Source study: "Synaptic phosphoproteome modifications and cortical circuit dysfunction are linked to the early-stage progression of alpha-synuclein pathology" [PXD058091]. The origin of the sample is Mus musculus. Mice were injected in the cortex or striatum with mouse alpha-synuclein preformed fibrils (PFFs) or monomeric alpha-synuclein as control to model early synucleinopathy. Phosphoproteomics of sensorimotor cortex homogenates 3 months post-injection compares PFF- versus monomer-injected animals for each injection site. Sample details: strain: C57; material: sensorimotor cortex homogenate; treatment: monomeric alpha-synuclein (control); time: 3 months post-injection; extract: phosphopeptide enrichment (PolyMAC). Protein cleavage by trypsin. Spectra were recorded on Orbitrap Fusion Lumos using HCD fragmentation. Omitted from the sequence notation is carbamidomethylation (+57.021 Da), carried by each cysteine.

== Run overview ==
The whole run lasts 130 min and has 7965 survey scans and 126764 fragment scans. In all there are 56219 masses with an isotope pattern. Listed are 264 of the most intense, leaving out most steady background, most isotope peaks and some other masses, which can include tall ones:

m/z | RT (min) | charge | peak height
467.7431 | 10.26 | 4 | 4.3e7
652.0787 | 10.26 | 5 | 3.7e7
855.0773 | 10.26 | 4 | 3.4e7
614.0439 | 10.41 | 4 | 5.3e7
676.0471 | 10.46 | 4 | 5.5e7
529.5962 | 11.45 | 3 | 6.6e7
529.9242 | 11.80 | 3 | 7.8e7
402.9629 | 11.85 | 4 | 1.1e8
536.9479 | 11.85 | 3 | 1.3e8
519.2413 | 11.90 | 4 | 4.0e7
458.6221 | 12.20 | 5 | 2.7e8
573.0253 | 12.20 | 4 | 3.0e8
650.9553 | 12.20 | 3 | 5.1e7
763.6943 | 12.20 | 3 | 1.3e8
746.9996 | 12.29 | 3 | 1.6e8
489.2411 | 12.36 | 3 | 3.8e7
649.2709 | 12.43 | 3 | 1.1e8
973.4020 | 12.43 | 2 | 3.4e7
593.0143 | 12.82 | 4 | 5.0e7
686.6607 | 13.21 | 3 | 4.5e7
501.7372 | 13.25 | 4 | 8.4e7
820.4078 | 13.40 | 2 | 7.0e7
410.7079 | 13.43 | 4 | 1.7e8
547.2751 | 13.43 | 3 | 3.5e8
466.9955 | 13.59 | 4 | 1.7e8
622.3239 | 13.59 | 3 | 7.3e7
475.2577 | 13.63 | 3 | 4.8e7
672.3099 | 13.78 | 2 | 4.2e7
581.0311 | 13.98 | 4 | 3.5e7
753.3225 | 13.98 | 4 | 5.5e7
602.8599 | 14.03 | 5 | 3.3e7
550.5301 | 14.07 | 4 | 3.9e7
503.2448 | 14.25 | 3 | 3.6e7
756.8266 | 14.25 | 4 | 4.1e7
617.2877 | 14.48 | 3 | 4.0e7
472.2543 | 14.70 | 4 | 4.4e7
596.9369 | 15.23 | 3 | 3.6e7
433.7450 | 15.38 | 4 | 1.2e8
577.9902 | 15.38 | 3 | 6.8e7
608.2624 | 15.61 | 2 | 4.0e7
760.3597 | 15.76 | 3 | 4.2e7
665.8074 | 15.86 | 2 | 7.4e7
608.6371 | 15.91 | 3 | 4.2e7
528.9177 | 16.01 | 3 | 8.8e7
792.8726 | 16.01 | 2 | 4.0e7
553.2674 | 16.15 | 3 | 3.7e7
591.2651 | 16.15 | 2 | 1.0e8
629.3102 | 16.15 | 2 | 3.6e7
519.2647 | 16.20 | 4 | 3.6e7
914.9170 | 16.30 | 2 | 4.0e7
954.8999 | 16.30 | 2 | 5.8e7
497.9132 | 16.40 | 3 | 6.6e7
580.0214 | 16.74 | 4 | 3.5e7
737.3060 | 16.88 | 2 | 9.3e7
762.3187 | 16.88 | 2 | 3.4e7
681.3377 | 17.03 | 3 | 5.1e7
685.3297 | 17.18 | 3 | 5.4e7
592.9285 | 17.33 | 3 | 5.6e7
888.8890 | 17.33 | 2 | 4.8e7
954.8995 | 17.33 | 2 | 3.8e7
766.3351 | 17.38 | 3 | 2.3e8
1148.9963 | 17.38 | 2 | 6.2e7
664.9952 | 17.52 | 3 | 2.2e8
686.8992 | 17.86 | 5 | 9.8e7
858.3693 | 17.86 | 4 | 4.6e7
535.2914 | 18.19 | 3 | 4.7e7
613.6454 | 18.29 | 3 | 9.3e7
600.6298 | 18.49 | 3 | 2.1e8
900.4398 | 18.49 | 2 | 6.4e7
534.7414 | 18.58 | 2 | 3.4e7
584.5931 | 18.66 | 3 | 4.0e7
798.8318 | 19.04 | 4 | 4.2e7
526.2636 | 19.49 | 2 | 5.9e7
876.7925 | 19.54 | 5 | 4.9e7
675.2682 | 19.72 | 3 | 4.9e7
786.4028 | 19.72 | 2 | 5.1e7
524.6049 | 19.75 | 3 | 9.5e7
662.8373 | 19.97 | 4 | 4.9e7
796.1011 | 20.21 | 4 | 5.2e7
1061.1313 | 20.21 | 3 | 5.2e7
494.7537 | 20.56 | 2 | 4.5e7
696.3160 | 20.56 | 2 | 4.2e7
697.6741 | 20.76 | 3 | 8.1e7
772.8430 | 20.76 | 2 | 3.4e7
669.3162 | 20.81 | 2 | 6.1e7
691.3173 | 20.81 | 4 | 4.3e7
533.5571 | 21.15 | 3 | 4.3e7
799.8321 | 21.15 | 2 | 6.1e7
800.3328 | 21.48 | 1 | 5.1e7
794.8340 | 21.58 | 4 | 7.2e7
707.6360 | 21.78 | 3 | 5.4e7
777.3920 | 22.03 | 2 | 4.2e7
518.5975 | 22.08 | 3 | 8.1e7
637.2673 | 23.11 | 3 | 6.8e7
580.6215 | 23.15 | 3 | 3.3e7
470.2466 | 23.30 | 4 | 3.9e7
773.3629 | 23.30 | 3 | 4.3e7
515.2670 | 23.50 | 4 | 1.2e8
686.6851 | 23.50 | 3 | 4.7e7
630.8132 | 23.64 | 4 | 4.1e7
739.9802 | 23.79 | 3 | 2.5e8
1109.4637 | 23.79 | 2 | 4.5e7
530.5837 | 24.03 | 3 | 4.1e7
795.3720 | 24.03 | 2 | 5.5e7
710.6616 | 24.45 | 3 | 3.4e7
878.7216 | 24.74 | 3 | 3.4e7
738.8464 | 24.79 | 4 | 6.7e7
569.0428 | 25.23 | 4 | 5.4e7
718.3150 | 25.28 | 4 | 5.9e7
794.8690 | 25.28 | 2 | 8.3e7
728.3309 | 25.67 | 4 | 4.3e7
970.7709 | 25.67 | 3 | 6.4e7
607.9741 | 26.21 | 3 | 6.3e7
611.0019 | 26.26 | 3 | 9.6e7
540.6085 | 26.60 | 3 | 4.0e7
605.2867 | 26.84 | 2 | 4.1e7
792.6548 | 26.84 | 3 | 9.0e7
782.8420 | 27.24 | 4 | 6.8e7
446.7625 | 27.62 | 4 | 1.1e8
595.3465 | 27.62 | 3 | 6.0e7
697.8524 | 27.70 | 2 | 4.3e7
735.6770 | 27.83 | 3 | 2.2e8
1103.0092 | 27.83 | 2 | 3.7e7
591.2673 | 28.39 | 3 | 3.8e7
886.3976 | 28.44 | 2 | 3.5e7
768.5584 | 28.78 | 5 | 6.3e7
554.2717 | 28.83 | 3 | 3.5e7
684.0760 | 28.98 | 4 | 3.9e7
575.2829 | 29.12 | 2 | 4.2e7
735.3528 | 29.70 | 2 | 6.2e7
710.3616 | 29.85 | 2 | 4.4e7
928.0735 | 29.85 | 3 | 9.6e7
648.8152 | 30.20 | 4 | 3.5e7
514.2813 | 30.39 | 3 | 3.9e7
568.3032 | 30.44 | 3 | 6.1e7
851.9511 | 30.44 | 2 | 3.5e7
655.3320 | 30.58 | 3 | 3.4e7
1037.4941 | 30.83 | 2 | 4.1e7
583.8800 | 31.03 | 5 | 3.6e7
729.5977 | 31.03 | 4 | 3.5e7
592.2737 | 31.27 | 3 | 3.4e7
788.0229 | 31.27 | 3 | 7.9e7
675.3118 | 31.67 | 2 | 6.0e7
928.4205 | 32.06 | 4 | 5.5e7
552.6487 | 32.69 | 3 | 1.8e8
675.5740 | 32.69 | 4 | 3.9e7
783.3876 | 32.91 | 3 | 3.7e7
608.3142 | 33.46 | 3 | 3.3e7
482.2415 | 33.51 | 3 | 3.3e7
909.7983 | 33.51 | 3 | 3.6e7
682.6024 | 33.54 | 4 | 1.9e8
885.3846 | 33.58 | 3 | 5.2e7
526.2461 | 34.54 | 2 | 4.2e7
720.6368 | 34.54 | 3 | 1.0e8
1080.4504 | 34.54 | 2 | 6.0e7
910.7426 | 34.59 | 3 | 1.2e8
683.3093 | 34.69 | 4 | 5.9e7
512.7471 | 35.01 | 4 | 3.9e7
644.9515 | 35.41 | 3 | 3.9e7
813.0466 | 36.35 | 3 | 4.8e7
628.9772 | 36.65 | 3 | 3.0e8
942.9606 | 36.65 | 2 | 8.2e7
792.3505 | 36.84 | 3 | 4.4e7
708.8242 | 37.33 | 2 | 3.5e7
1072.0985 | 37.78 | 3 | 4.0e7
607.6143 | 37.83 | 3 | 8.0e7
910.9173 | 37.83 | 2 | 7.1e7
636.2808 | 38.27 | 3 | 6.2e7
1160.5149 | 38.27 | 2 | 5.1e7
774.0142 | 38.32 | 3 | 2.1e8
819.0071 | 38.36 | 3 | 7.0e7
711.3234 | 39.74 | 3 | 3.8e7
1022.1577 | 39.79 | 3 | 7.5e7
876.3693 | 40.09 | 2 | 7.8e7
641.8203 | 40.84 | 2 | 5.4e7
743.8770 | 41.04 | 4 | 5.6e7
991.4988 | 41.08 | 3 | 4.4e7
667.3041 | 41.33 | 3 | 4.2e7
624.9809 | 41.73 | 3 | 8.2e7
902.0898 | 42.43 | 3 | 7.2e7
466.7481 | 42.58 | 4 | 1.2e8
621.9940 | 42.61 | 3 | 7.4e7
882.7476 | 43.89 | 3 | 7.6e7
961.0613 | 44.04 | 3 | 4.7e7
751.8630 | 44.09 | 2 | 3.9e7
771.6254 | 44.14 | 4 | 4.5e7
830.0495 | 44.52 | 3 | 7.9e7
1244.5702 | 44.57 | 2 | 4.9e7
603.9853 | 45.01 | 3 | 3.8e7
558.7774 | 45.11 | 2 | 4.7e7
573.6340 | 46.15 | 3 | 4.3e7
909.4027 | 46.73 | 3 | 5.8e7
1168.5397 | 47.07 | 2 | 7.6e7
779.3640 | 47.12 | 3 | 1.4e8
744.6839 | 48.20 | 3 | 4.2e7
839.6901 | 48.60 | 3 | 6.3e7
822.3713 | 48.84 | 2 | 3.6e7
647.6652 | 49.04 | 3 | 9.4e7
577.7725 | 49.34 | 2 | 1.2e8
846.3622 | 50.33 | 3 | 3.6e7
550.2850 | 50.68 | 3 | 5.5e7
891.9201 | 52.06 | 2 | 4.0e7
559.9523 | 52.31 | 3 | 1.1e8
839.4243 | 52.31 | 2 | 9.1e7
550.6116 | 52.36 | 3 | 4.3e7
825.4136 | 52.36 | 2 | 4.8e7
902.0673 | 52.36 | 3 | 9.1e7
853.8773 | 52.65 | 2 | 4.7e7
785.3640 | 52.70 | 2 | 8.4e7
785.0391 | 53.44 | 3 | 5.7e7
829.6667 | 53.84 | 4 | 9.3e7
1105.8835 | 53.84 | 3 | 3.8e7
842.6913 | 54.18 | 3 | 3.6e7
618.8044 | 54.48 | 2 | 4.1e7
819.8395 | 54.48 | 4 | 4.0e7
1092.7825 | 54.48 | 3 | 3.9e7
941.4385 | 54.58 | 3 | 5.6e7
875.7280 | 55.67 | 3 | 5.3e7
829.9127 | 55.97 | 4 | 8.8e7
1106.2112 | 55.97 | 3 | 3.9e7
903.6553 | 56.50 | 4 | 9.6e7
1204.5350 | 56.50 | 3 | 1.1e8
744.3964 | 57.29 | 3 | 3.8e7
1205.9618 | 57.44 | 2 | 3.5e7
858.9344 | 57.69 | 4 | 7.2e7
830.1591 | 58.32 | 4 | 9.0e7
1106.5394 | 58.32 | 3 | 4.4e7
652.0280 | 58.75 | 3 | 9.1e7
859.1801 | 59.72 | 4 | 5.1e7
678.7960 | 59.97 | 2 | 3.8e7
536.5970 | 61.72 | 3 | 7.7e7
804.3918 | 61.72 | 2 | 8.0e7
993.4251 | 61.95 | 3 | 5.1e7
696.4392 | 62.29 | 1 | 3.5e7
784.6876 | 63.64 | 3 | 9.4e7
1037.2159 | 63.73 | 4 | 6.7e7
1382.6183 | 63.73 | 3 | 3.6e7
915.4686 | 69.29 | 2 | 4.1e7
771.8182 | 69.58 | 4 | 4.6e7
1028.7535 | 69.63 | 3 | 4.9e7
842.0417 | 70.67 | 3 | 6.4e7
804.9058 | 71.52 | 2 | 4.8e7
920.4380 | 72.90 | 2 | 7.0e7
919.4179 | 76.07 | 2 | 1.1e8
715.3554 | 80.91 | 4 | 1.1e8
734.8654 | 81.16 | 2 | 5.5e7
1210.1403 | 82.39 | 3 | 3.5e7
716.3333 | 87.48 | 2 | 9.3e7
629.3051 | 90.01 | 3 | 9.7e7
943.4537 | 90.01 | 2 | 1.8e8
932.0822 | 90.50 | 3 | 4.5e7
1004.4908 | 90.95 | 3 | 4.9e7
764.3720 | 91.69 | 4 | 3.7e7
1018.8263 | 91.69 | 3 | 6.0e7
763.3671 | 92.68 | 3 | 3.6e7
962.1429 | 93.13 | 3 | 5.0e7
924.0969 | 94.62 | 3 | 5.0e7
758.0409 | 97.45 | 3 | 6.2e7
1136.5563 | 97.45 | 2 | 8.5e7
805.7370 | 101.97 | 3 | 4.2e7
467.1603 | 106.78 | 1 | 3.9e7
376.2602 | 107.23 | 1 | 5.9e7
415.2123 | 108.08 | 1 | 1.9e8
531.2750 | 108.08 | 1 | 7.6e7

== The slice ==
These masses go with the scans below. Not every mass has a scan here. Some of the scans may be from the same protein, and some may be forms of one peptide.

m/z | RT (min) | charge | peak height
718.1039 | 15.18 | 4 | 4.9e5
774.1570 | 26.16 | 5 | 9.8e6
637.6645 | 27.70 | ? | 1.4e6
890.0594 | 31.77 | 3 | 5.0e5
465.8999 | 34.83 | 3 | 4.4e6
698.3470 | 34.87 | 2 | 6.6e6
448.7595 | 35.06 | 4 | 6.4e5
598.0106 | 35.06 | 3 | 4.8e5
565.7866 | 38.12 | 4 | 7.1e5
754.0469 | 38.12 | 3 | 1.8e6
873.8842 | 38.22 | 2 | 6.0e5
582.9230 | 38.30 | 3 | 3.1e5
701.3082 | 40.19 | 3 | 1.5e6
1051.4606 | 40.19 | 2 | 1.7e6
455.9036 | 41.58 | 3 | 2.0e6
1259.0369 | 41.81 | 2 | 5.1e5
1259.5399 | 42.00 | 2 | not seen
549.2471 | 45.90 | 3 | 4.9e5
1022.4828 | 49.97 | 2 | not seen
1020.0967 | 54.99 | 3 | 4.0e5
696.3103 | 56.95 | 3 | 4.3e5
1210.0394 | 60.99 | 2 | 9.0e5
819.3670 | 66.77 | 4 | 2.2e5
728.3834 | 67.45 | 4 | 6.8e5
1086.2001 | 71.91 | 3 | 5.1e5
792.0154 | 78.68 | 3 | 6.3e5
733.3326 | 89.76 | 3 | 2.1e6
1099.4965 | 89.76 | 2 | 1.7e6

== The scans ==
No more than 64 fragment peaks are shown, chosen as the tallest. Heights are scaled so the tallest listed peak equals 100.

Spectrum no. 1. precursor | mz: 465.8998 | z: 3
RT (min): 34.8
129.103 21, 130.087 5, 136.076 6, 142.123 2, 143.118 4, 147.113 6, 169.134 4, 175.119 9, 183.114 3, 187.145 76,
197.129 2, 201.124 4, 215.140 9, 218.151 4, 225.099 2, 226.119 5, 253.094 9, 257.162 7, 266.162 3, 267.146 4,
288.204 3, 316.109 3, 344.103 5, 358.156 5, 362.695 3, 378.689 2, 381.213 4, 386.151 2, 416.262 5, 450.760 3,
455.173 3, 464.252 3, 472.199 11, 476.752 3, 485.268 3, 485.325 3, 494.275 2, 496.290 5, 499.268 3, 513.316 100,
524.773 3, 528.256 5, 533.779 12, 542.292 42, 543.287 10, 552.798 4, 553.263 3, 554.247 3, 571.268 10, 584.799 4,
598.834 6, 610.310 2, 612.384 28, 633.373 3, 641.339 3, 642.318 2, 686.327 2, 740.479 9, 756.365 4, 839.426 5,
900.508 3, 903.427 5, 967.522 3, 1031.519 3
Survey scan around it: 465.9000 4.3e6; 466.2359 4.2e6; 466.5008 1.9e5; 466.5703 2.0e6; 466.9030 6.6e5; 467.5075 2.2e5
Ion assignments: {"y1 +R": 175.12, "y2 +I": 288.20, "y3 +Q": 416.26, "y4 +P": 513.32, "y4^2": 257.16, "y5 +V": 612.38, "y6 +K": 740.48, "y7 +C": 900.51, "y7^2": 450.76, "b2 +TL": 215.14, "y4-NH3": 496.29, "y8-H3PO4^2": 485.27, "y9-H3PO4^2": 542.29, "y10-H3PO4^2": 598.83, "b2-H2O": 197.13, "b6-H3PO4": 686.33, "a2": 187.15, "internal PQ": 226.12}
Candidate sequences:
  TLNS(ph)CKVPQIR - 0.99
From: Ras-specific guanine nucleotide-releasing factor 2 (Rasgrf2, P70392)

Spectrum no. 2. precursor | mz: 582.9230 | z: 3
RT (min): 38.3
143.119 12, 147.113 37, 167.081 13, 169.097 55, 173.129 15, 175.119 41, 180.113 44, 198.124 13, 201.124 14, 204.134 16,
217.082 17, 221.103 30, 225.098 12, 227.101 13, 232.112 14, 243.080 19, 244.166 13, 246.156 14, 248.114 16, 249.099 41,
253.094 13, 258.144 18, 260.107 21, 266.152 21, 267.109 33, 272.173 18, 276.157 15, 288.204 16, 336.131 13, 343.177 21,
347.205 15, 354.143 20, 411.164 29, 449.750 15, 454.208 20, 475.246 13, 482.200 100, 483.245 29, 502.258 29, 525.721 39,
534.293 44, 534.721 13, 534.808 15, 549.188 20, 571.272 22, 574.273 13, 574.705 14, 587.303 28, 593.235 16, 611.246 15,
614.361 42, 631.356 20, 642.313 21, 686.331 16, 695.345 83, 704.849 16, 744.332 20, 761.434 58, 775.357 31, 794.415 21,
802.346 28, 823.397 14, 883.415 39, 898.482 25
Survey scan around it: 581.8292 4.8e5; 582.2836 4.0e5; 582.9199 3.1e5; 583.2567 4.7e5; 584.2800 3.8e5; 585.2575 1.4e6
Ion assignments: {"y1 +R": 175.12, "y2 +A": 246.16, "y3 +T": 347.21, "y13^2": 744.33, "b2 +VC": 260.11, "y6-H3PO4": 614.36, "y7-H3PO4": 761.43, "y8-H3PO4": 898.48, "y8-H3PO4^2": 449.75, "y11-H3PO4^2": 587.30, "y13-H3PO4^2": 695.35, "y14-H3PO4^2": 775.36, "a2": 232.11}
Candidate sequences:
  VCSESSTHFAT(ph)LTAR - 0.98
From: Krev interaction trapped protein 1 (Krit1, Q6S5J6)

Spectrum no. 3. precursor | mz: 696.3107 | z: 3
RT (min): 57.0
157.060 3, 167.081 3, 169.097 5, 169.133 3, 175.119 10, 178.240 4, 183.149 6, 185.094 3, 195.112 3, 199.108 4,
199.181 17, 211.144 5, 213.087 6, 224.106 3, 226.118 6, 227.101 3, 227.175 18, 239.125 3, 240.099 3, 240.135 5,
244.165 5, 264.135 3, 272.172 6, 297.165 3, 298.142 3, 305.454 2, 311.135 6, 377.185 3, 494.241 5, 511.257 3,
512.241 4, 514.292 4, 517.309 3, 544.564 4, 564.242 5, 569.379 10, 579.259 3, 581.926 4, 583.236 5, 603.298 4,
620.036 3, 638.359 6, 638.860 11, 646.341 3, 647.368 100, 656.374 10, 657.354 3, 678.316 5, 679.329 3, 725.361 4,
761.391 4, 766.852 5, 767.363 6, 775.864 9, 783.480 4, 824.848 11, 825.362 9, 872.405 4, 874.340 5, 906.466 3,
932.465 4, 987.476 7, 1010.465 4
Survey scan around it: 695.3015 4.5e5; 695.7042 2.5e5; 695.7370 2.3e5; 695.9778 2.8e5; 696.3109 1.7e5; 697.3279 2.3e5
Ion assignments: {"y1 +R": 175.12, "y4 +VKD": 517.31, "y8": 987.48, "y8^2": 494.24, "b2 +LL": 227.18, "y7-H2O": 872.41, "y15-H3PO4^2": 824.85, "a2": 199.18}
Candidate sequences:
  LLLPGSS(ph)PSS(ph)PEDEVKDR via the M+1 peak - 0.45
  LLLPGS(ph)S(ph)PSSPEDEVKDR via the M+1 peak - 0.15
  LLLPGS(ph)SPSS(ph)PEDEVKDR via the M+1 peak - 0.10
  LLLPGSS(ph)PS(ph)SPEDEVKDR via the M+1 peak - 0.10
Same sequence; the site is what is uncertain.
From: Protein furry homolog (Fry, E9Q8I9), if the peptide is right

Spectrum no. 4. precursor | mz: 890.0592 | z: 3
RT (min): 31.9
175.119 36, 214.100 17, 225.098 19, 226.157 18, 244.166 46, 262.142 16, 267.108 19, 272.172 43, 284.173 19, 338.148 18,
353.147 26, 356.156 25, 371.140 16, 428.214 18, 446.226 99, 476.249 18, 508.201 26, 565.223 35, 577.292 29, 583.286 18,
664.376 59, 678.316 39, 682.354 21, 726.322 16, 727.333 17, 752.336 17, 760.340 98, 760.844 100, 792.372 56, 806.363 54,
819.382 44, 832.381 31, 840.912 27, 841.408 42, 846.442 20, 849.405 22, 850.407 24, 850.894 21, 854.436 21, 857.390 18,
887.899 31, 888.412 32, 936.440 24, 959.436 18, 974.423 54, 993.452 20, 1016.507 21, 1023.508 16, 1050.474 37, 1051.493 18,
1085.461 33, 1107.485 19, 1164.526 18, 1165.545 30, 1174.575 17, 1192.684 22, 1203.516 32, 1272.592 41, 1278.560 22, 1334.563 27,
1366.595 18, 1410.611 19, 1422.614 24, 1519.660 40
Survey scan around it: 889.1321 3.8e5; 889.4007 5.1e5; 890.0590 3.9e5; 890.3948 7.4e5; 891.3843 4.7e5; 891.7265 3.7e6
Ion assignments: {"y1 +R": 175.12, "y4 +TAE": 476.25, "y5 +T": 577.29, "y7 +NT": 792.37, "y8 +G": 849.41, "y9 +S": 936.44, "y10 +G": 993.45, "y11 +G": 1050.47, "y12 +G": 1107.49, "y13 +G": 1164.53, "y15 +GG": 1278.56, "y17 +GS": 1422.61, "y18 +P": 1519.66, "y18^2": 760.34, "y21^2 +PGT": 887.90, "y24^2 +NVN": 1051.49, "y8-NH3": 832.38, "y14-H2O": 1203.52, "b4-H3PO4": 356.16, "b6-H3PO4": 583.29, "b7-H3PO4": 682.35, "prec-H3PO4^3": 857.39, "y18^2 isotope": 760.84, "y8 isotope": 850.41}
Candidate sequences:
  S(ph)TGQLNVNPGTPGSGGGGGGSGNTTTAER - 0.65
  ST(ph)GQLNVNPGTPGSGGGGGGSGNTTTAER - 0.30
Same sequence; the site is what is uncertain.
From: Protein furry homolog (Fry, E9Q8I9)

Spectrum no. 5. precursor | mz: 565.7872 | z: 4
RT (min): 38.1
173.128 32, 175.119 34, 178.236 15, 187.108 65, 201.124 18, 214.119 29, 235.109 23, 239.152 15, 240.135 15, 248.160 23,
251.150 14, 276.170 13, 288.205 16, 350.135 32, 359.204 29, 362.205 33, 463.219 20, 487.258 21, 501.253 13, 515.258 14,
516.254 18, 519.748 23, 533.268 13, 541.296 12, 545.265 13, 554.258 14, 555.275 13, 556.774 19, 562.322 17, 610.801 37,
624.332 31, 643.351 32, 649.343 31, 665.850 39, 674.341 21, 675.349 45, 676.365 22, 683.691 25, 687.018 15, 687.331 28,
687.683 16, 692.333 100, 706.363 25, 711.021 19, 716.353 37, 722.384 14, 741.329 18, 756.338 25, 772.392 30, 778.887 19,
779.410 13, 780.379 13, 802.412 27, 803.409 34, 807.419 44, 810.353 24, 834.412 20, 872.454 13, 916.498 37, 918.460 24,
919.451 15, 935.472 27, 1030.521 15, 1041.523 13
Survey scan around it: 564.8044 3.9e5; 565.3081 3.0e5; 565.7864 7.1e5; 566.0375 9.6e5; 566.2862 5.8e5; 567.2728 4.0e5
Ion assignments: {"y2 +TK": 248.16, "y4 +GG": 362.21, "y6 +SI": 562.32, "y7 +S": 649.34, "y8 +G": 706.36, "y9 +T": 807.42, "y10 +Q": 935.47, "y13^2 +PSK": 624.33, "y15^2 +KT(ph)": 778.89, "y19^2": 1030.52, "y19^3": 687.33, "y20^3 +S": 716.35, "b2 +IS": 201.12, "b4 +DF": 463.22, "y10-NH3": 918.46, "y14-H3PO4^2": 665.85, "y16-NH3^2": 834.41, "a2": 173.13, "prec-H3PO4^4": 541.30, "internal SDF": 350.14}
Candidate sequences:
  ISDFLQKT(ph)PSKQTGSSIGGTK - 0.95
From: TBC1 domain family member 9B (Tbc1d9b, Q5SVR0)

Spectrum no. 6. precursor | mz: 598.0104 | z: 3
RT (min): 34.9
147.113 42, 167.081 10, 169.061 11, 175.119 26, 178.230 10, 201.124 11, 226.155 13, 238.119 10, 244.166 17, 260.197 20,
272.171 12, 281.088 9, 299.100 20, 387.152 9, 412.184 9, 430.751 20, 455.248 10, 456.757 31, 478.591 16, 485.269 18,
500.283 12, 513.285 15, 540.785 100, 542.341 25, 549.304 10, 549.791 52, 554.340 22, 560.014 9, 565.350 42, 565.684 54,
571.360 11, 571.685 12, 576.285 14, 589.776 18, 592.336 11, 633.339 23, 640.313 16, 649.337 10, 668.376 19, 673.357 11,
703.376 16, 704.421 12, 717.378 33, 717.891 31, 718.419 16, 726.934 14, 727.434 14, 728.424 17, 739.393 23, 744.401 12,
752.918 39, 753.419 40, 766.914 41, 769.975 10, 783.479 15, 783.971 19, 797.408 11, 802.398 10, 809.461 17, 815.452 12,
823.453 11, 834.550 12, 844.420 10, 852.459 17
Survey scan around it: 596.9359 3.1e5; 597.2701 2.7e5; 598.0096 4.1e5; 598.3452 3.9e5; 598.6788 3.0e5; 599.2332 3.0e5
Ion assignments: {"y1 +K": 147.11, "y2 +I": 260.20, "y8": 834.55, "b10^2": 633.34, "b12^2 +PA": 717.38, "b13^2 +V": 766.91, "b14^2 +I": 823.45, "y14-H2O^2": 809.46, "b7-H3PO4^2": 430.75, "b11-NH3^2": 673.36, "prec-H3PO4^3": 565.35, "prec-NH3^3": 592.34, "prec-H3PO4^3 isotope": 565.68}
Candidate sequences:
  RPQRPRS(ph)PPLPAVIK - 0.90
From: ATPase MORC2A (Morc2a, Q69ZX6)

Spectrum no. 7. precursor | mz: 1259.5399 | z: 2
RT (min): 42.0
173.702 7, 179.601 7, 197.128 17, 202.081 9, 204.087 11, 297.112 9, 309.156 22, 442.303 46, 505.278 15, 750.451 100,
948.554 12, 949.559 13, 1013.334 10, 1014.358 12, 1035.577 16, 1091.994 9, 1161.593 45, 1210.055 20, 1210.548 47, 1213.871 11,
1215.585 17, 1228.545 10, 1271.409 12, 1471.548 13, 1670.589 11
Ion assignments: {"y4": 442.30, "y7 +PPN": 750.45, "y9 +PT": 948.55, "y10 +S": 1035.58, "b2 +SN": 202.08, "b9-H3PO4": 1013.33, "b11-H3PO4": 1271.41, "b13-H3PO4": 1471.55, "prec-H3PO4^2": 1210.06, "internal PV": 197.13, "internal PPN": 309.16, "internal PPNPV": 505.28, "y9 isotope": 949.56, "prec-H3PO4^2 isotope": 1210.55}
Candidate sequences:
  SNSQCDS(ph)HDEEISPTPPNPVVK via the M+1 peak - 0.35
  SNS(ph)QCDSHDEEISPTPPNPVVK via the M+1 peak - 0.35
  S(ph)NSQCDSHDEEISPTPPNPVVK via the M+1 peak - 0.15
Same sequence; the site is what is uncertain.
From: cAMP-dependent protein kinase type I-beta regulatory subunit (Prkar1b, P12849)

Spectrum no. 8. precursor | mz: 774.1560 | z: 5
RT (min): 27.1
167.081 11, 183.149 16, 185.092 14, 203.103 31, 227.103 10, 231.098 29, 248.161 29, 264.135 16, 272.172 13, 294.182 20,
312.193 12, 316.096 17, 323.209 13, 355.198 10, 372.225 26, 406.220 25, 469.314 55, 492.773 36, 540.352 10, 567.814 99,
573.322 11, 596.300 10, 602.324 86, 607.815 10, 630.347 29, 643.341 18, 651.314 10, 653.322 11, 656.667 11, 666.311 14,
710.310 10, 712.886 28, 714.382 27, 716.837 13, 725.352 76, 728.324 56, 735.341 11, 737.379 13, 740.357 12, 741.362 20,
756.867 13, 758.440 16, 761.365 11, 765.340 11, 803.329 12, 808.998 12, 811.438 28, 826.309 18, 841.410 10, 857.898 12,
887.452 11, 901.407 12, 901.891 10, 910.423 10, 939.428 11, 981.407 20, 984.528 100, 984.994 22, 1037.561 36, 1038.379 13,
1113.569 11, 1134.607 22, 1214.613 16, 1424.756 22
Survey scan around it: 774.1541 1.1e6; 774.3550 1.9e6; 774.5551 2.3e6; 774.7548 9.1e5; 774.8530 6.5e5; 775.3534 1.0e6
Ion assignments: nothing assigned
Candidate sequences: unidentified

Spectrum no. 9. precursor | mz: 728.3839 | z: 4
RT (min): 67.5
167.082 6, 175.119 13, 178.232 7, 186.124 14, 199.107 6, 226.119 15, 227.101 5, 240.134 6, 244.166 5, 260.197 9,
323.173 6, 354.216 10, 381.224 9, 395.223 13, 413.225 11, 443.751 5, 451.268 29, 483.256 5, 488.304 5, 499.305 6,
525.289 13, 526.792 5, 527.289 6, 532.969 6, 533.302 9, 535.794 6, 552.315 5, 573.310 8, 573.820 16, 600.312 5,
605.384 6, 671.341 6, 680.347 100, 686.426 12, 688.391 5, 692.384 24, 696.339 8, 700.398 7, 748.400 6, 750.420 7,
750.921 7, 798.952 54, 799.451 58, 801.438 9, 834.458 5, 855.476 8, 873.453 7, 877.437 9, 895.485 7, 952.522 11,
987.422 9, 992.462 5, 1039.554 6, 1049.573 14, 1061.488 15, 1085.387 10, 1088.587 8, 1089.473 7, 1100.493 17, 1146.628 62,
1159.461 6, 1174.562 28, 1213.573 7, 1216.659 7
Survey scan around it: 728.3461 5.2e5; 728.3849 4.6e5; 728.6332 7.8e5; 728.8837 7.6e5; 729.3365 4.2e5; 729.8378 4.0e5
Ion assignments: {"y1 +R": 175.12, "y5": 605.38, "y7 +SY": 855.48, "y8 +P": 952.52, "y9 +P": 1049.57, "y9^2": 525.29, "y10 +P": 1146.63, "y10^2": 573.82, "y13^2 +PQK": 750.42, "y14^2 +P": 798.95, "y14^3": 532.97, "b5": 413.23, "b8-H3PO4": 692.38, "b9-H3PO4^2": 395.22, "b10-H3PO4^2": 443.75, "b12-H3PO4": 1088.59, "b13-H3PO4": 1216.66, "internal QPP": 323.17, "internal PQK": 354.22, "internal PPQK": 451.27, "y14^3 isotope": 533.30, "y13^2 isotope": 750.92, "y14^2 isotope": 799.45}
Candidate sequences:
  GAAGRPLS(ph)PPTTQPPQKPPPSYFAIVR - 0.98
From: Glutamate receptor ionotropic, NMDA 2D (Grin2d, Q03391)

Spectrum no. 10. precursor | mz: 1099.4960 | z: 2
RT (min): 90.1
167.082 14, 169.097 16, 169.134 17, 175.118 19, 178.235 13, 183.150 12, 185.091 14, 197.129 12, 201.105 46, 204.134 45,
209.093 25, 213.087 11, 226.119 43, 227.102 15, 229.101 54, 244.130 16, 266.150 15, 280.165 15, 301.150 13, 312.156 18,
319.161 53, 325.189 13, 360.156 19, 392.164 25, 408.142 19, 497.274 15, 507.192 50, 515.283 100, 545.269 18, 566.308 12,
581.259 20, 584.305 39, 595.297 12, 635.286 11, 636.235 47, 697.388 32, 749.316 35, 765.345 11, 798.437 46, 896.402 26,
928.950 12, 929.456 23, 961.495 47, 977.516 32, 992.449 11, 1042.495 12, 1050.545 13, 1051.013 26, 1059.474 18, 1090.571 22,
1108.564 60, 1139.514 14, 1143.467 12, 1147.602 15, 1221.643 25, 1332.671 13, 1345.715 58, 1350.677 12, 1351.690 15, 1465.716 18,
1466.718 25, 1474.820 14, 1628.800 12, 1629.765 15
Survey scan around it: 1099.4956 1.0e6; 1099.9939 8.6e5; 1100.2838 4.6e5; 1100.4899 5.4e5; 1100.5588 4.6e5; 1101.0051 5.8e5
Ion assignments: {"y2 +GK": 204.13, "y3 +D": 319.16, "y5 +PV": 515.28, "y9": 1059.47, "b2 +DK": 244.13, "b5 +PMY": 635.29, "b8 +DEI": 992.45, "b9 +F": 1139.51, "y3-H2O": 301.15, "y5-H2O": 497.27, "y6-H3PO4": 584.31, "y7-H3PO4": 697.39, "y8-H3PO4": 798.44, "y9-H3PO4": 961.50, "y10-H3PO4": 1108.56, "y11-H3PO4": 1221.64, "y13-H3PO4": 1465.72, "y14-H3PO4": 1628.80, "y16-H3PO4^2": 928.95, "b2-H2O": 226.12, "b2-NH3": 227.10, "internal PV-CO": 169.13, "internal PV": 197.13, "internal PM-CO": 201.11, "internal PM": 229.10, "internal PVD": 312.16, "internal PMY": 392.16, "internal YDE": 408.14, "internal PMYD": 507.19, "internal PMYDE": 636.24, "internal PMYDEI": 749.32, "y16-H3PO4^2 isotope": 929.46, "y13-H3PO4 isotope": 1466.72}
Candidate sequences:
  DKPMYDEIFYTLS(ph)PVDGK - 0.99
From: EH domain-containing protein 3 (Ehd3, Q9QXY6)

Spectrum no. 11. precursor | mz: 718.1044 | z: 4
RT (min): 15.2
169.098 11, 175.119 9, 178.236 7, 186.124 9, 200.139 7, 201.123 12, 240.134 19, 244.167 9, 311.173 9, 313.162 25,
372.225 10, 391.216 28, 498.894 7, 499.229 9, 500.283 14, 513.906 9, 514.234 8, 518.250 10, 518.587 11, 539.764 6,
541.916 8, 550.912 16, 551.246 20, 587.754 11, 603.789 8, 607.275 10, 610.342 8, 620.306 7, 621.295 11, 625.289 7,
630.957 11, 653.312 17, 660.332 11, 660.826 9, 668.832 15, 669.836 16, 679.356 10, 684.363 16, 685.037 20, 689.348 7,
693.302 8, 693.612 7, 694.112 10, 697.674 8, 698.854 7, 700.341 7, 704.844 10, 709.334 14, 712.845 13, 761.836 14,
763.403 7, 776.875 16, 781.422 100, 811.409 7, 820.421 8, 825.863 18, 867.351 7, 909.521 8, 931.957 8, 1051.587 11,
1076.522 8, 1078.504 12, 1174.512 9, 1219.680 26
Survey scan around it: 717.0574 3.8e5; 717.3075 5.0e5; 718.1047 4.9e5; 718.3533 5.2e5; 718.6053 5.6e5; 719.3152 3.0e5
Ion assignments: {"y5": 500.28, "y7 +PS": 684.36, "y8 +P": 781.42, "y8^2": 391.22, "y9 +K": 909.52, "y11 +AA": 1051.59, "y13 +PA": 1219.68, "y13^2": 610.34, "y25^3": 820.42, "b10": 1174.51, "b10^2": 587.75, "b13^2 +GPG": 693.30, "b14^2 +H": 761.84, "b15^2 +Q": 825.86, "b15^3": 550.91, "y2-H2O": 186.12, "y8-H2O": 763.40, "b3-H3PO4": 313.16, "b10-H3PO4": 1076.52, "b14-H3PO4^2": 712.85, "b15-H3PO4^2": 776.88, "b19-H3PO4^2": 931.96, "prec-H3PO4^4": 693.61, "internal PA": 169.10, "internal AK": 200.14, "internal PAA": 240.13, "internal PAAA": 311.17, "b15^3 isotope": 551.25}
Candidate sequences:
  RSS(ph)PSNRPPDGPGHQPAAAKPPSPAQGK - 0.65
  RS(ph)SPSNRPPDGPGHQPAAAKPPSPAQGK - 0.15
  RSSPS(ph)NRPPDGPGHQPAAAKPPSPAQGK - 0.05
Same sequence; the site is what is uncertain.
From: E3 ubiquitin-protein ligase ZFP91 (Zfp91, Q62511)

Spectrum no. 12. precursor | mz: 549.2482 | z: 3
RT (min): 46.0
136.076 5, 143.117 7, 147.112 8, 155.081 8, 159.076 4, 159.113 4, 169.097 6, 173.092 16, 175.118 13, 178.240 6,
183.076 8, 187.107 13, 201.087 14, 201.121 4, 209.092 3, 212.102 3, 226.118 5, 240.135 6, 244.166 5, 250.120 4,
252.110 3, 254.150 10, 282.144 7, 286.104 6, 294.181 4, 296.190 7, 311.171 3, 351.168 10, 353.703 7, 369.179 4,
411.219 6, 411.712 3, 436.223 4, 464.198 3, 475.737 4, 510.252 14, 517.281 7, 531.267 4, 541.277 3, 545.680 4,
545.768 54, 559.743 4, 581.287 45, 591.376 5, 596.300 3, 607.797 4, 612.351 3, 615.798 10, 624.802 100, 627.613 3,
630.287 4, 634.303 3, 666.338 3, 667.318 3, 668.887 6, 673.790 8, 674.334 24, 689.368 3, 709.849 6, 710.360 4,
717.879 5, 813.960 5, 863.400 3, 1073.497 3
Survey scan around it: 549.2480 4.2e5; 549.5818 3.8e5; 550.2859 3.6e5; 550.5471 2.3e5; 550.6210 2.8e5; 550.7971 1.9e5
Ion assignments: {"y1 +R": 175.12, "y4 +IFR": 591.38, "y4^2": 296.19, "y5^2 +D": 353.70, "y6^2 +D": 411.22, "y7^2 +E": 475.74, "y11^2": 673.79, "b2 +EA": 201.09, "y5-NH3": 689.37, "y8-H3PO4^2": 510.25, "y9-H3PO4^2": 545.77, "y10-H3PO4^2": 581.29, "y11-H3PO4^2": 624.80, "y12-H3PO4^2": 674.33, "y13-H3PO4^2": 709.85, "b2-H2O": 183.08, "b3-H2O": 282.14, "b4-H2O": 369.18, "a2": 173.09, "internal SA": 159.08, "internal VS-CO": 159.11, "internal VS-H2O": 169.10, "internal VS": 187.11}
Candidate sequences:
  EAVSAAS(ph)EDDIFRR - 0.99
From: Voltage-dependent L-type calcium channel subunit alpha-1C (Cacna1c, Q01815)

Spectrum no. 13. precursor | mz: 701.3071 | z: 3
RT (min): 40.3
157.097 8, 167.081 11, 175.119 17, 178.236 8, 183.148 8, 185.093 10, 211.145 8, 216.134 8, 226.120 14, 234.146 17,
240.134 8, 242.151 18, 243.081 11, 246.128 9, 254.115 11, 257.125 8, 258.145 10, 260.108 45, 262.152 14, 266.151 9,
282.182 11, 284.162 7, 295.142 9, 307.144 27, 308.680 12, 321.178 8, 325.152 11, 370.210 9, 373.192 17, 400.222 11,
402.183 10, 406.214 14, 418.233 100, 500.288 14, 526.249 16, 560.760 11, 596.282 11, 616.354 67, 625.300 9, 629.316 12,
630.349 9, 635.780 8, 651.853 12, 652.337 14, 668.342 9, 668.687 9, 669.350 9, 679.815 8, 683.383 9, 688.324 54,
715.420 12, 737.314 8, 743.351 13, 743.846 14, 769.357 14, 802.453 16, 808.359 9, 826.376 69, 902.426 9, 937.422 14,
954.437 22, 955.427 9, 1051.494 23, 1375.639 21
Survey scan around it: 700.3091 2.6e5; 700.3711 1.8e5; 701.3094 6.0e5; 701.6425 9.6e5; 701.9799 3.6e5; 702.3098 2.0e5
Ion assignments: {"y1 +R": 175.12, "y2 +S": 262.15, "y5 +SFE": 625.30, "y7 +GS": 769.36, "y8 +G": 826.38, "y9 +Q": 954.44, "y10 +P": 1051.49, "y10^2": 526.25, "y14^2": 737.31, "b2 +VC": 260.11, "b3 +L": 373.19, "b5 +QQ": 629.32, "y8-H2O": 808.36, "y9-NH3": 937.42, "y11-H3PO4^2": 560.76, "y12-H3PO4^2": 596.28, "y14-H3PO4": 1375.64, "y14-H3PO4^2": 688.32, "internal LQQ": 370.21, "internal CLQ": 402.18}
Candidate sequences:
  VCLQQPSAS(ph)PQGGSSFESR - 0.98
From: Ribosomal protein S6 kinase delta-1 (Rps6kc1, Q8BLK9)

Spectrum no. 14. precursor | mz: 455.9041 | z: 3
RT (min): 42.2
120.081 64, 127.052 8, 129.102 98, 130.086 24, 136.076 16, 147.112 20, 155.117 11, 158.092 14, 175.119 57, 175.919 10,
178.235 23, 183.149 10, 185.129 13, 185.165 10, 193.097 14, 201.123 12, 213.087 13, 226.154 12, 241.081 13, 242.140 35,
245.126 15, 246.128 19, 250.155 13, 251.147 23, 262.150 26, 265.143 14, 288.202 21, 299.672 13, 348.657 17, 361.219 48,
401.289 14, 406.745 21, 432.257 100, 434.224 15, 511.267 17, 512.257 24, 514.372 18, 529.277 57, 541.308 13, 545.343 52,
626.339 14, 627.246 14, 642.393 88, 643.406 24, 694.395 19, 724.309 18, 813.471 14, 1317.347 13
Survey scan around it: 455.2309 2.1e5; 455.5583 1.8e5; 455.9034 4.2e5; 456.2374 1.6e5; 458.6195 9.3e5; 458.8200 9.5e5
Ion assignments: {"y1 +R": 175.12, "y2 +S": 262.15, "y3 +V": 361.22, "y4 +A": 432.26, "y5 +L": 545.34, "y6 +P": 642.39, "b5": 627.25, "b6 +P": 724.31, "y1-NH3": 158.09, "y2-NH3": 245.13, "b5-H3PO4": 529.28, "b5-H3PO4^2": 265.14, "internal LA": 185.13, "immonium F": 120.08}
Candidate sequences:
  KFSS(ph)PPPLAVSR - 0.70
  KFS(ph)SPPPLAVSR - 0.25
Same sequence; the site is what is uncertain.
From: Ras-specific guanine nucleotide-releasing factor 2 (Rasgrf2, P70392)

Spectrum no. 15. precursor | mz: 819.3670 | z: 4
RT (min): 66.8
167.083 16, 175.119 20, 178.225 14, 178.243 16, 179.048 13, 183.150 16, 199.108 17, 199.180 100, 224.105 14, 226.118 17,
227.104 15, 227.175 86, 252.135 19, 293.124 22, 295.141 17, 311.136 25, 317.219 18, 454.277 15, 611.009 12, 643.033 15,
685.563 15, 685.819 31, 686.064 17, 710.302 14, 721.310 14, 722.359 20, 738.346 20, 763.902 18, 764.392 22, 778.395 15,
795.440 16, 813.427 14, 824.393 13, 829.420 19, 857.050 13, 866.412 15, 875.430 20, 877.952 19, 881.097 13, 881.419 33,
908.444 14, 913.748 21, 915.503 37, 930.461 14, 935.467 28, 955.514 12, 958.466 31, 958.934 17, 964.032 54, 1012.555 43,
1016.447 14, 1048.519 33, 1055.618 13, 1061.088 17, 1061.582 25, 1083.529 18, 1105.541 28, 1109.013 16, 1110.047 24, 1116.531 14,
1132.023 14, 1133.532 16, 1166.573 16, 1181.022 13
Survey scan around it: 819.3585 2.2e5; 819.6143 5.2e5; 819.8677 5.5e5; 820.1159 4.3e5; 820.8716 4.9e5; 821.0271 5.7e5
Ion assignments: {"y3 +GLK": 317.22, "y4 +H": 454.28, "y14^2": 763.90, "y15^2 +V": 813.43, "y16^2 +E": 877.95, "y17^2 +D": 935.47, "y19^2 +PE": 1048.52, "y20^2 +S(ph)": 1132.02, "b2 +LL": 227.18, "y8-NH3": 795.44, "a2": 199.18}
Candidate sequences:
  LLLPGS(ph)S(ph)PSS(ph)PEDEVKDREGEVTASHGLK - 0.40
  LLLPGSS(ph)PS(ph)S(ph)PEDEVKDREGEVTASHGLK - 0.30
  LLLPGS(ph)SPS(ph)S(ph)PEDEVKDREGEVTASHGLK - 0.05
  LLLPGS(ph)S(ph)PS(ph)SPEDEVKDREGEVTASHGLK - 0.05
Same sequence; the site is what is uncertain.
From: Protein furry homolog (Fry, E9Q8I9)

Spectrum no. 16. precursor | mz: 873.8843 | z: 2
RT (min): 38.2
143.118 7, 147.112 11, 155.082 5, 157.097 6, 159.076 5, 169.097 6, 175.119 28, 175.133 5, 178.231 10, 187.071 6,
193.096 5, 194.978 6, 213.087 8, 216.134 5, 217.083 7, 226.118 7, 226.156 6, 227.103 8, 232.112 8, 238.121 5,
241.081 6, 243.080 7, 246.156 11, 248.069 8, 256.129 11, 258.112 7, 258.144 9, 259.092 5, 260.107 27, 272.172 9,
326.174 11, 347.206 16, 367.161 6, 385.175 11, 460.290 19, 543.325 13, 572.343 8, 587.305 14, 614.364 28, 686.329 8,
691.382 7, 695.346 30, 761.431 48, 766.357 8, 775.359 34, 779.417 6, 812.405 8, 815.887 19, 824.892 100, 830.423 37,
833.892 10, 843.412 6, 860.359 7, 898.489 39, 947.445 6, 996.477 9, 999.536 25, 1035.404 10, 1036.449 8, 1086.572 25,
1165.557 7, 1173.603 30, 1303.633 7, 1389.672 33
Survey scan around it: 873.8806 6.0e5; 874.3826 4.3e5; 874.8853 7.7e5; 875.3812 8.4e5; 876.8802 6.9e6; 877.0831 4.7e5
The same neutral mass as scan 2, at another charge and at about the same time. The peaks in common include scan 2's b2, y1, y2 and y3.
Ion assignments: {"y1 +R": 175.12, "y2 +A": 246.16, "y3 +T": 347.21, "y4 +L": 460.29, "y8": 996.48, "b2 +VC": 260.11, "y5-H3PO4": 543.33, "y6-H3PO4": 614.36, "y7-H3PO4": 761.43, "y8-H3PO4": 898.49, "y9-H3PO4": 999.54, "y10-H3PO4": 1086.57, "y11-H3PO4": 1173.60, "y11-H3PO4^2": 587.31, "y13-H3PO4": 1389.67, "y13-H3PO4^2": 695.35, "y14-H3PO4^2": 775.36, "a2": 232.11, "prec-H3PO4^2": 824.89, "internal SE": 217.08, "internal CS": 248.07}
Candidate sequences:
  VCSESSTHFAT(ph)LTAR - 0.99
From: Krev interaction trapped protein 1 (Krit1, Q6S5J6)

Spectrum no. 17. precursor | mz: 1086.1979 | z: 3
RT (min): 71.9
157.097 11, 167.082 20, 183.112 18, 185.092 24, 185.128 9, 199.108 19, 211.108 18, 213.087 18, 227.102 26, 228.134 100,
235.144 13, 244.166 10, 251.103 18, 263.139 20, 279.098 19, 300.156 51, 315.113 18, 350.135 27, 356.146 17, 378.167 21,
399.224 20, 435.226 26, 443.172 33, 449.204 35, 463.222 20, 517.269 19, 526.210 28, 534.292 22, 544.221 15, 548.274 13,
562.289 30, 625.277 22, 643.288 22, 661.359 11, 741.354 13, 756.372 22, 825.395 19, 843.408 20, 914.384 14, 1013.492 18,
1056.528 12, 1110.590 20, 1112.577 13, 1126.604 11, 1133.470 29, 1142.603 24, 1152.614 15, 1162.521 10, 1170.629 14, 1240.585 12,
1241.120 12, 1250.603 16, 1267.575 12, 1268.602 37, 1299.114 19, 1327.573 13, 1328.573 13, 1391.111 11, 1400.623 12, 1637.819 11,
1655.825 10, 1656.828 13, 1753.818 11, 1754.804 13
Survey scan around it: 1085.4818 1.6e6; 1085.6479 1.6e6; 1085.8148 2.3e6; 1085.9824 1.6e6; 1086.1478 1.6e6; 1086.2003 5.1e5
Ion assignments: {"y2 +PK": 244.17, "y6": 741.35, "y9 +TTL": 1056.53, "y11 +PD": 1268.60, "y16": 1753.82, "b2 +LA": 185.13, "b3 +D": 300.16, "b4 +Y": 463.22, "b5 +V": 562.29, "b6 +V": 661.36, "y3-H3PO4^2": 157.10, "y11-H3PO4": 1170.63, "y11-H2O": 1250.60, "y16-H3PO4": 1655.83, "a4": 435.23, "a5": 534.29, "internal PGC": 315.11, "internal ADY": 350.14, "internal DYV": 378.17, "internal LSPT": 399.22, "internal PGCQ": 443.17, "internal ADYV": 449.20, "internal PGCQT": 544.22, "internal PGCQTV": 643.29, "y16-H3PO4 isotope": 1656.83}
Candidate sequences:
  LADYVVPGCQTVLSPTASEPDTTLTKTS(ph)PK - 0.75
  LADYVVPGCQTVLSPTASEPDTTLT(ph)KTSPK - 0.05
  LADYVVPGCQTVLSPTASEPDTTLTKT(ph)SPK - 0.05
Same sequence; the site is what is uncertain.
From: HECT domain E3 ubiquitin protein ligase 4 (Hectd4, E9Q2E4)

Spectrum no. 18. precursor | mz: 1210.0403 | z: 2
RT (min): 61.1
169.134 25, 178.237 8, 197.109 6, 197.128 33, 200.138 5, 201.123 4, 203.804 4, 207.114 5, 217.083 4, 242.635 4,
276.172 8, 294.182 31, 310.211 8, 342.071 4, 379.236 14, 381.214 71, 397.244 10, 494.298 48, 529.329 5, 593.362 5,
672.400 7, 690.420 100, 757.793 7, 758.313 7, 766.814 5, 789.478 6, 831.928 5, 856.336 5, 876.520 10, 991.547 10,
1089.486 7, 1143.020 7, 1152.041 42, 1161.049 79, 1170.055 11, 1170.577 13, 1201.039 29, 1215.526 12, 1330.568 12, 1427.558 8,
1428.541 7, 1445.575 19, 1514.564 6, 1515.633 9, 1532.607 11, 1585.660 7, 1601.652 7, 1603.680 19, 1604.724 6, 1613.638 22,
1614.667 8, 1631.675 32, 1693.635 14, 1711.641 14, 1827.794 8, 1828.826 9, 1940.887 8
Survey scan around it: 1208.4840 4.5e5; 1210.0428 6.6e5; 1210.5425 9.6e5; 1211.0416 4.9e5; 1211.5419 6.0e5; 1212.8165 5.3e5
Ion assignments: {"y2 +FK": 294.18, "y3 +S": 381.21, "y4 +I": 494.30, "y5 +V": 593.36, "y6 +P": 690.42, "y8 +SV": 876.52, "y9 +D": 991.55, "b2 +ES": 217.08, "b10": 1089.49, "b13 +GS(ph)D": 1428.54, "y2-H2O": 276.17, "b12-H3PO4": 1215.53, "b14-H3PO4": 1445.58, "b15-H3PO4": 1532.61, "b15-H3PO4^2": 766.81, "b16-H3PO4": 1631.68, "b16-H2O": 1711.64, "b18-H3PO4": 1827.79, "b19-H3PO4": 1940.89, "prec-H3PO4^2": 1161.05, "prec-H2O^2": 1201.04, "internal VP-CO": 169.13, "internal VP": 197.13, "internal IS": 201.12, "internal PVI": 310.21, "internal PVIS": 397.24}
Candidate sequences:
  ESEAQDSVSRGS(ph)DDSVPVISFK - 0.75
  ESEAQDSVS(ph)RGSDDSVPVISFK - 0.10
  ESEAQDS(ph)VSRGSDDSVPVISFK - 0.10
Same sequence; the site is what is uncertain.
From: Ribosomal protein S6 kinase delta-1 (Rps6kc1, Q8BLK9)

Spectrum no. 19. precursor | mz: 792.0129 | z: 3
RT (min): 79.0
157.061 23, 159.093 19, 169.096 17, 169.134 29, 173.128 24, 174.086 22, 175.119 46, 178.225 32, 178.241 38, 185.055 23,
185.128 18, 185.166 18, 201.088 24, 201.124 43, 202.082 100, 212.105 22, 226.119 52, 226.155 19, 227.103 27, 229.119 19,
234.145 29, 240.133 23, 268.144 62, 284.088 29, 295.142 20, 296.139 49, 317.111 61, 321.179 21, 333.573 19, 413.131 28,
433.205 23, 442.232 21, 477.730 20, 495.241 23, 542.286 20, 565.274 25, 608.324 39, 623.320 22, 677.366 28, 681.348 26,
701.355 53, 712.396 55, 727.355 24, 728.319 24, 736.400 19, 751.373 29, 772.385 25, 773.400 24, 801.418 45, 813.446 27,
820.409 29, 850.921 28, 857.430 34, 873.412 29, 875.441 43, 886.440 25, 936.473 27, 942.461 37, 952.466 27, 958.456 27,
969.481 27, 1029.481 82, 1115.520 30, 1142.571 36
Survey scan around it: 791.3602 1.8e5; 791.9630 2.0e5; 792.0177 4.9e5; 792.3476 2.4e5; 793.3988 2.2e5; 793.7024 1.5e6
Ion assignments: {"y2 +SK": 234.15, "y3 +S": 321.18, "y5 +SS": 495.24, "y6 +L": 608.32, "y8 +PD": 820.41, "y18^2": 1029.48, "b2 +NS": 202.08, "b3 +D": 317.11, "b2-NH3": 185.06, "a2": 174.09}
Candidate sequences:
  NSDLFT(ph)VLSRSSS(ph)PDLSSSSK - 0.20
  NSDLFTVLSRSS(ph)S(ph)PDLSSSSK - 0.20
  NSDLFTVLSRS(ph)SS(ph)PDLSSSSK - 0.15
  NSDLFTVLS(ph)RSSS(ph)PDLSSSSK - 0.10
Same sequence; the site is what is uncertain.
From: Protein furry homolog (Fry, E9Q8I9), if the peptide is right

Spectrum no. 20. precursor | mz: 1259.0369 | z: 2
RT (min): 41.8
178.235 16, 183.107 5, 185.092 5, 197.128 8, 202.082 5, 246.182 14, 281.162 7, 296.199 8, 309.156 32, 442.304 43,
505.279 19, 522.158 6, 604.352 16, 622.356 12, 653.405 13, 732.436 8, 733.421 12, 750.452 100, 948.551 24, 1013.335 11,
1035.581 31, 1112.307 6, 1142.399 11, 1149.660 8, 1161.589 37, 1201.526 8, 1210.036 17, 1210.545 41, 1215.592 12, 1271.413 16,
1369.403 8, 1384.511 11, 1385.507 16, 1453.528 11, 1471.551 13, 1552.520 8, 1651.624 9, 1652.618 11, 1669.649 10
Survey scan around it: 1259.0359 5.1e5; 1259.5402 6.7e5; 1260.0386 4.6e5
Ion assignments: {"y2 +VK": 246.18, "y4 +PV": 442.30, "y6 +PN": 653.41, "y7 +P": 750.45, "y9 +PT": 948.55, "y10 +S": 1035.58, "b2 +SN": 202.08, "b11": 1369.40, "y7-NH3": 733.42, "b9-H3PO4": 1013.34, "b10-H3PO4": 1142.40, "b11-H3PO4": 1271.41, "b12-H3PO4": 1384.51, "b13-H3PO4": 1471.55, "b15-H3PO4": 1669.65, "prec-H3PO4^2": 1210.04, "internal SP": 185.09, "internal PV": 197.13, "internal PVV": 296.20, "internal PPN": 309.16, "internal PPNPV": 505.28, "prec-H3PO4^2 isotope": 1210.55, "b12-H3PO4 isotope": 1385.51}
Candidate sequences:
  SNS(ph)QCDSHDEEISPTPPNPVVK - 0.40
  SNSQCDS(ph)HDEEISPTPPNPVVK - 0.40
  S(ph)NSQCDSHDEEISPTPPNPVVK - 0.10
Same sequence; the site is what is uncertain.
From: cAMP-dependent protein kinase type I-beta regulatory subunit (Prkar1b, P12849)

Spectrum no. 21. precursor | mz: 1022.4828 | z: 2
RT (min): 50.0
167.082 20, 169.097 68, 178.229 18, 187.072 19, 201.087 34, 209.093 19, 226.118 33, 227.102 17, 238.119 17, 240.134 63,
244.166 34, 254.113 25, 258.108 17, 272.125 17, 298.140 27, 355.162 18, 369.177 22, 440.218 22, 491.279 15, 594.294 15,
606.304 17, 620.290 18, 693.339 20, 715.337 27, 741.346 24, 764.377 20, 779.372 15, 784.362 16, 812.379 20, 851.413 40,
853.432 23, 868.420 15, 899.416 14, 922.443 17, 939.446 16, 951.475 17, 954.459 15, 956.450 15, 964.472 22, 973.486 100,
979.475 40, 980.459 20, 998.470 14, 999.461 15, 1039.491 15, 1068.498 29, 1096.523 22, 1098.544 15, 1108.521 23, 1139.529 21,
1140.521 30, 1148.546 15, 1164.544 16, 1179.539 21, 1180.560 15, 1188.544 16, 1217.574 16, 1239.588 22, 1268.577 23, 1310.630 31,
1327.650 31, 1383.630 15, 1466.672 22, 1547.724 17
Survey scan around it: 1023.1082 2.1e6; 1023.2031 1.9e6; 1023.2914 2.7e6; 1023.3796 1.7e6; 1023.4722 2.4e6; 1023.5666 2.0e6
Ion assignments: {"y5": 491.28, "b10-H3PO4": 1098.54, "b12-H3PO4": 1327.65, "prec-H3PO4^2": 973.49}
Candidate sequences:
  S(ph)ATLDRIQACTQQGLSSK - 0.60
From: Protein furry homolog (Fry, E9Q8I9), if the peptide is right

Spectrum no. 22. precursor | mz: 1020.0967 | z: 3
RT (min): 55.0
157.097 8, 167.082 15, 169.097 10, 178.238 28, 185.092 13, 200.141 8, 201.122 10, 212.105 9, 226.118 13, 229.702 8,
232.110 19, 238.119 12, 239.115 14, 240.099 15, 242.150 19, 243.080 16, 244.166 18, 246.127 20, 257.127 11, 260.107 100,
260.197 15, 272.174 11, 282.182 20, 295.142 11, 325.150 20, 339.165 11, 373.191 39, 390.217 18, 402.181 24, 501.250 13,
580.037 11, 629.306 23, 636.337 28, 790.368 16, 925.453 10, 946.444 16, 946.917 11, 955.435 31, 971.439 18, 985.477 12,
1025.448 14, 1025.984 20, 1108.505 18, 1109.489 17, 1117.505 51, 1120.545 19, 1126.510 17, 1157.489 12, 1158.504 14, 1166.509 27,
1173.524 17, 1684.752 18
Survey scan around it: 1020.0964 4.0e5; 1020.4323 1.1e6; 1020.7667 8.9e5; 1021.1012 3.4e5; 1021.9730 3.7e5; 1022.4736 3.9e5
Ion assignments: {"y2 +LK": 260.20, "y6": 636.34, "b2 +VC": 260.11, "b3 +L": 373.19, "b4 +Q": 501.25, "b5 +Q": 629.31, "y11-H3PO4": 1120.55, "y17-H3PO4": 1684.75, "y19-H3PO4^2": 955.44, "y23-H3PO4^2": 1166.51, "a2": 232.11, "internal CLQ": 402.18}
Candidate sequences:
  VCLQQPSAS(ph)PQGGSSFESRGS(ph)DTGSMLK - 0.35
  VCLQQPSAS(ph)PQGGSSFES(ph)RGSDTGSMLK - 0.25
  VCLQQPS(ph)ASPQGGSSFESRGS(ph)DTGSMLK - 0.10
  VCLQQPS(ph)ASPQGGSSFES(ph)RGSDTGSMLK - 0.05
Same sequence; the site is what is uncertain.
From: Ribosomal protein S6 kinase delta-1 (Rps6kc1, Q8BLK9), if the peptide is right

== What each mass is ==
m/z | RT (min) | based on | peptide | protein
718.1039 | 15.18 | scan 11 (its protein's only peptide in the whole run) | RSS(ph)PSNRPPDGPGHQPAAAKPPSPAQGK (site uncertain) | Zfp91 (rests on one peptide)
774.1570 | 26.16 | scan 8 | unlabelled | -
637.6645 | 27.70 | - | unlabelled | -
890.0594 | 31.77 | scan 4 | S(ph)TGQLNVNPGTPGSGGGGGGSGNTTTAER (site uncertain) | Fry
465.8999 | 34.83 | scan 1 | TLNS(ph)CKVPQIR | Rasgrf2
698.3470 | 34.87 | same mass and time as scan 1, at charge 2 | TLNS(ph)CKVPQIR | Rasgrf2
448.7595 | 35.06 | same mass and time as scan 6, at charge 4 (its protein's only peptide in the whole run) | RPQRPRS(ph)PPLPAVIK | Morc2a (rests on one peptide)
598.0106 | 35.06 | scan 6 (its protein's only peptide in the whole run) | RPQRPRS(ph)PPLPAVIK | Morc2a (rests on one peptide)
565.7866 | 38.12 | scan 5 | ISDFLQKT(ph)PSKQTGSSIGGTK | Tbc1d9b
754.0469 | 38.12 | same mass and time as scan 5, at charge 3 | ISDFLQKT(ph)PSKQTGSSIGGTK | Tbc1d9b
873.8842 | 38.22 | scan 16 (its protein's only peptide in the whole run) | VCSESSTHFAT(ph)LTAR | Krit1 (rests on one peptide)
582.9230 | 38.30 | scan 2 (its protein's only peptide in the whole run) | VCSESSTHFAT(ph)LTAR | Krit1 (rests on one peptide)
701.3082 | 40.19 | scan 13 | VCLQQPSAS(ph)PQGGSSFESR | Rps6kc1
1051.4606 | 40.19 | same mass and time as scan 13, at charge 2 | VCLQQPSAS(ph)PQGGSSFESR | Rps6kc1
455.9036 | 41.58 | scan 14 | KFSS(ph)PPPLAVSR (site uncertain) | Rasgrf2
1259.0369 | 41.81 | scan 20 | SNS(ph)QCDSHDEEISPTPPNPVVK (site uncertain) | Prkar1b
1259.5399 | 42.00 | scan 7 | SNSQCDS(ph)HDEEISPTPPNPVVK via the M+1 peak (site uncertain) | Prkar1b
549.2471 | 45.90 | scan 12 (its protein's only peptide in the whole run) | EAVSAAS(ph)EDDIFRR | Cacna1c (rests on one peptide)
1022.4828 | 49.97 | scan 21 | S(ph)ATLDRIQACTQQGLSSK (uncertain) | Fry, if the peptide is right
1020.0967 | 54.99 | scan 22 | VCLQQPSAS(ph)PQGGSSFESRGS(ph)DTGSMLK (only a guess) | Rps6kc1, if the peptide is right
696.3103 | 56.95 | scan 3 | LLLPGSS(ph)PSS(ph)PEDEVKDR via the M+1 peak (only a guess) | Fry, if the peptide is right
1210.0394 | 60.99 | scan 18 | ESEAQDSVSRGS(ph)DDSVPVISFK (site uncertain) | Rps6kc1
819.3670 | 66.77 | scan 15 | LLLPGS(ph)S(ph)PSS(ph)PEDEVKDREGEVTASHGLK (site uncertain) | Fry
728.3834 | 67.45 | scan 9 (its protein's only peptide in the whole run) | GAAGRPLS(ph)PPTTQPPQKPPPSYFAIVR | Grin2d (rests on one peptide)
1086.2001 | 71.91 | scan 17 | LADYVVPGCQTVLSPTASEPDTTLTKTS(ph)PK (site uncertain) | Hectd4
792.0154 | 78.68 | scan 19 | NSDLFT(ph)VLSRSSS(ph)PDLSSSSK (only a guess) | Fry, if the peptide is right
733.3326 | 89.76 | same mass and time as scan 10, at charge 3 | DKPMYDEIFYTLS(ph)PVDGK | Ehd3
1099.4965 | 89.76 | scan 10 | DKPMYDEIFYTLS(ph)PVDGK | Ehd3

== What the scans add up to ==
- Scans 1 and 14: 2 peptides of Ras-specific guanine nucleotide-releasing factor 2 (Rasgrf2, P70392). These scans cover residues 630-640 and 723-734 of its 1189 residues.
- Scans 4 and 15: 2 peptides of Protein furry homolog (Fry, E9Q8I9). These scans cover residues 1374-1402 and 1955-1983 of its 3020 residues. Scans 3, 19 and 21 may belong here too.
- Scans 13 and 18: 2 peptides of Ribosomal protein S6 kinase delta-1 (Rps6kc1, Q8BLK9). These scans cover residues 440-458 and 647-668 of its 1056 residues. Scan 22 may belong here too.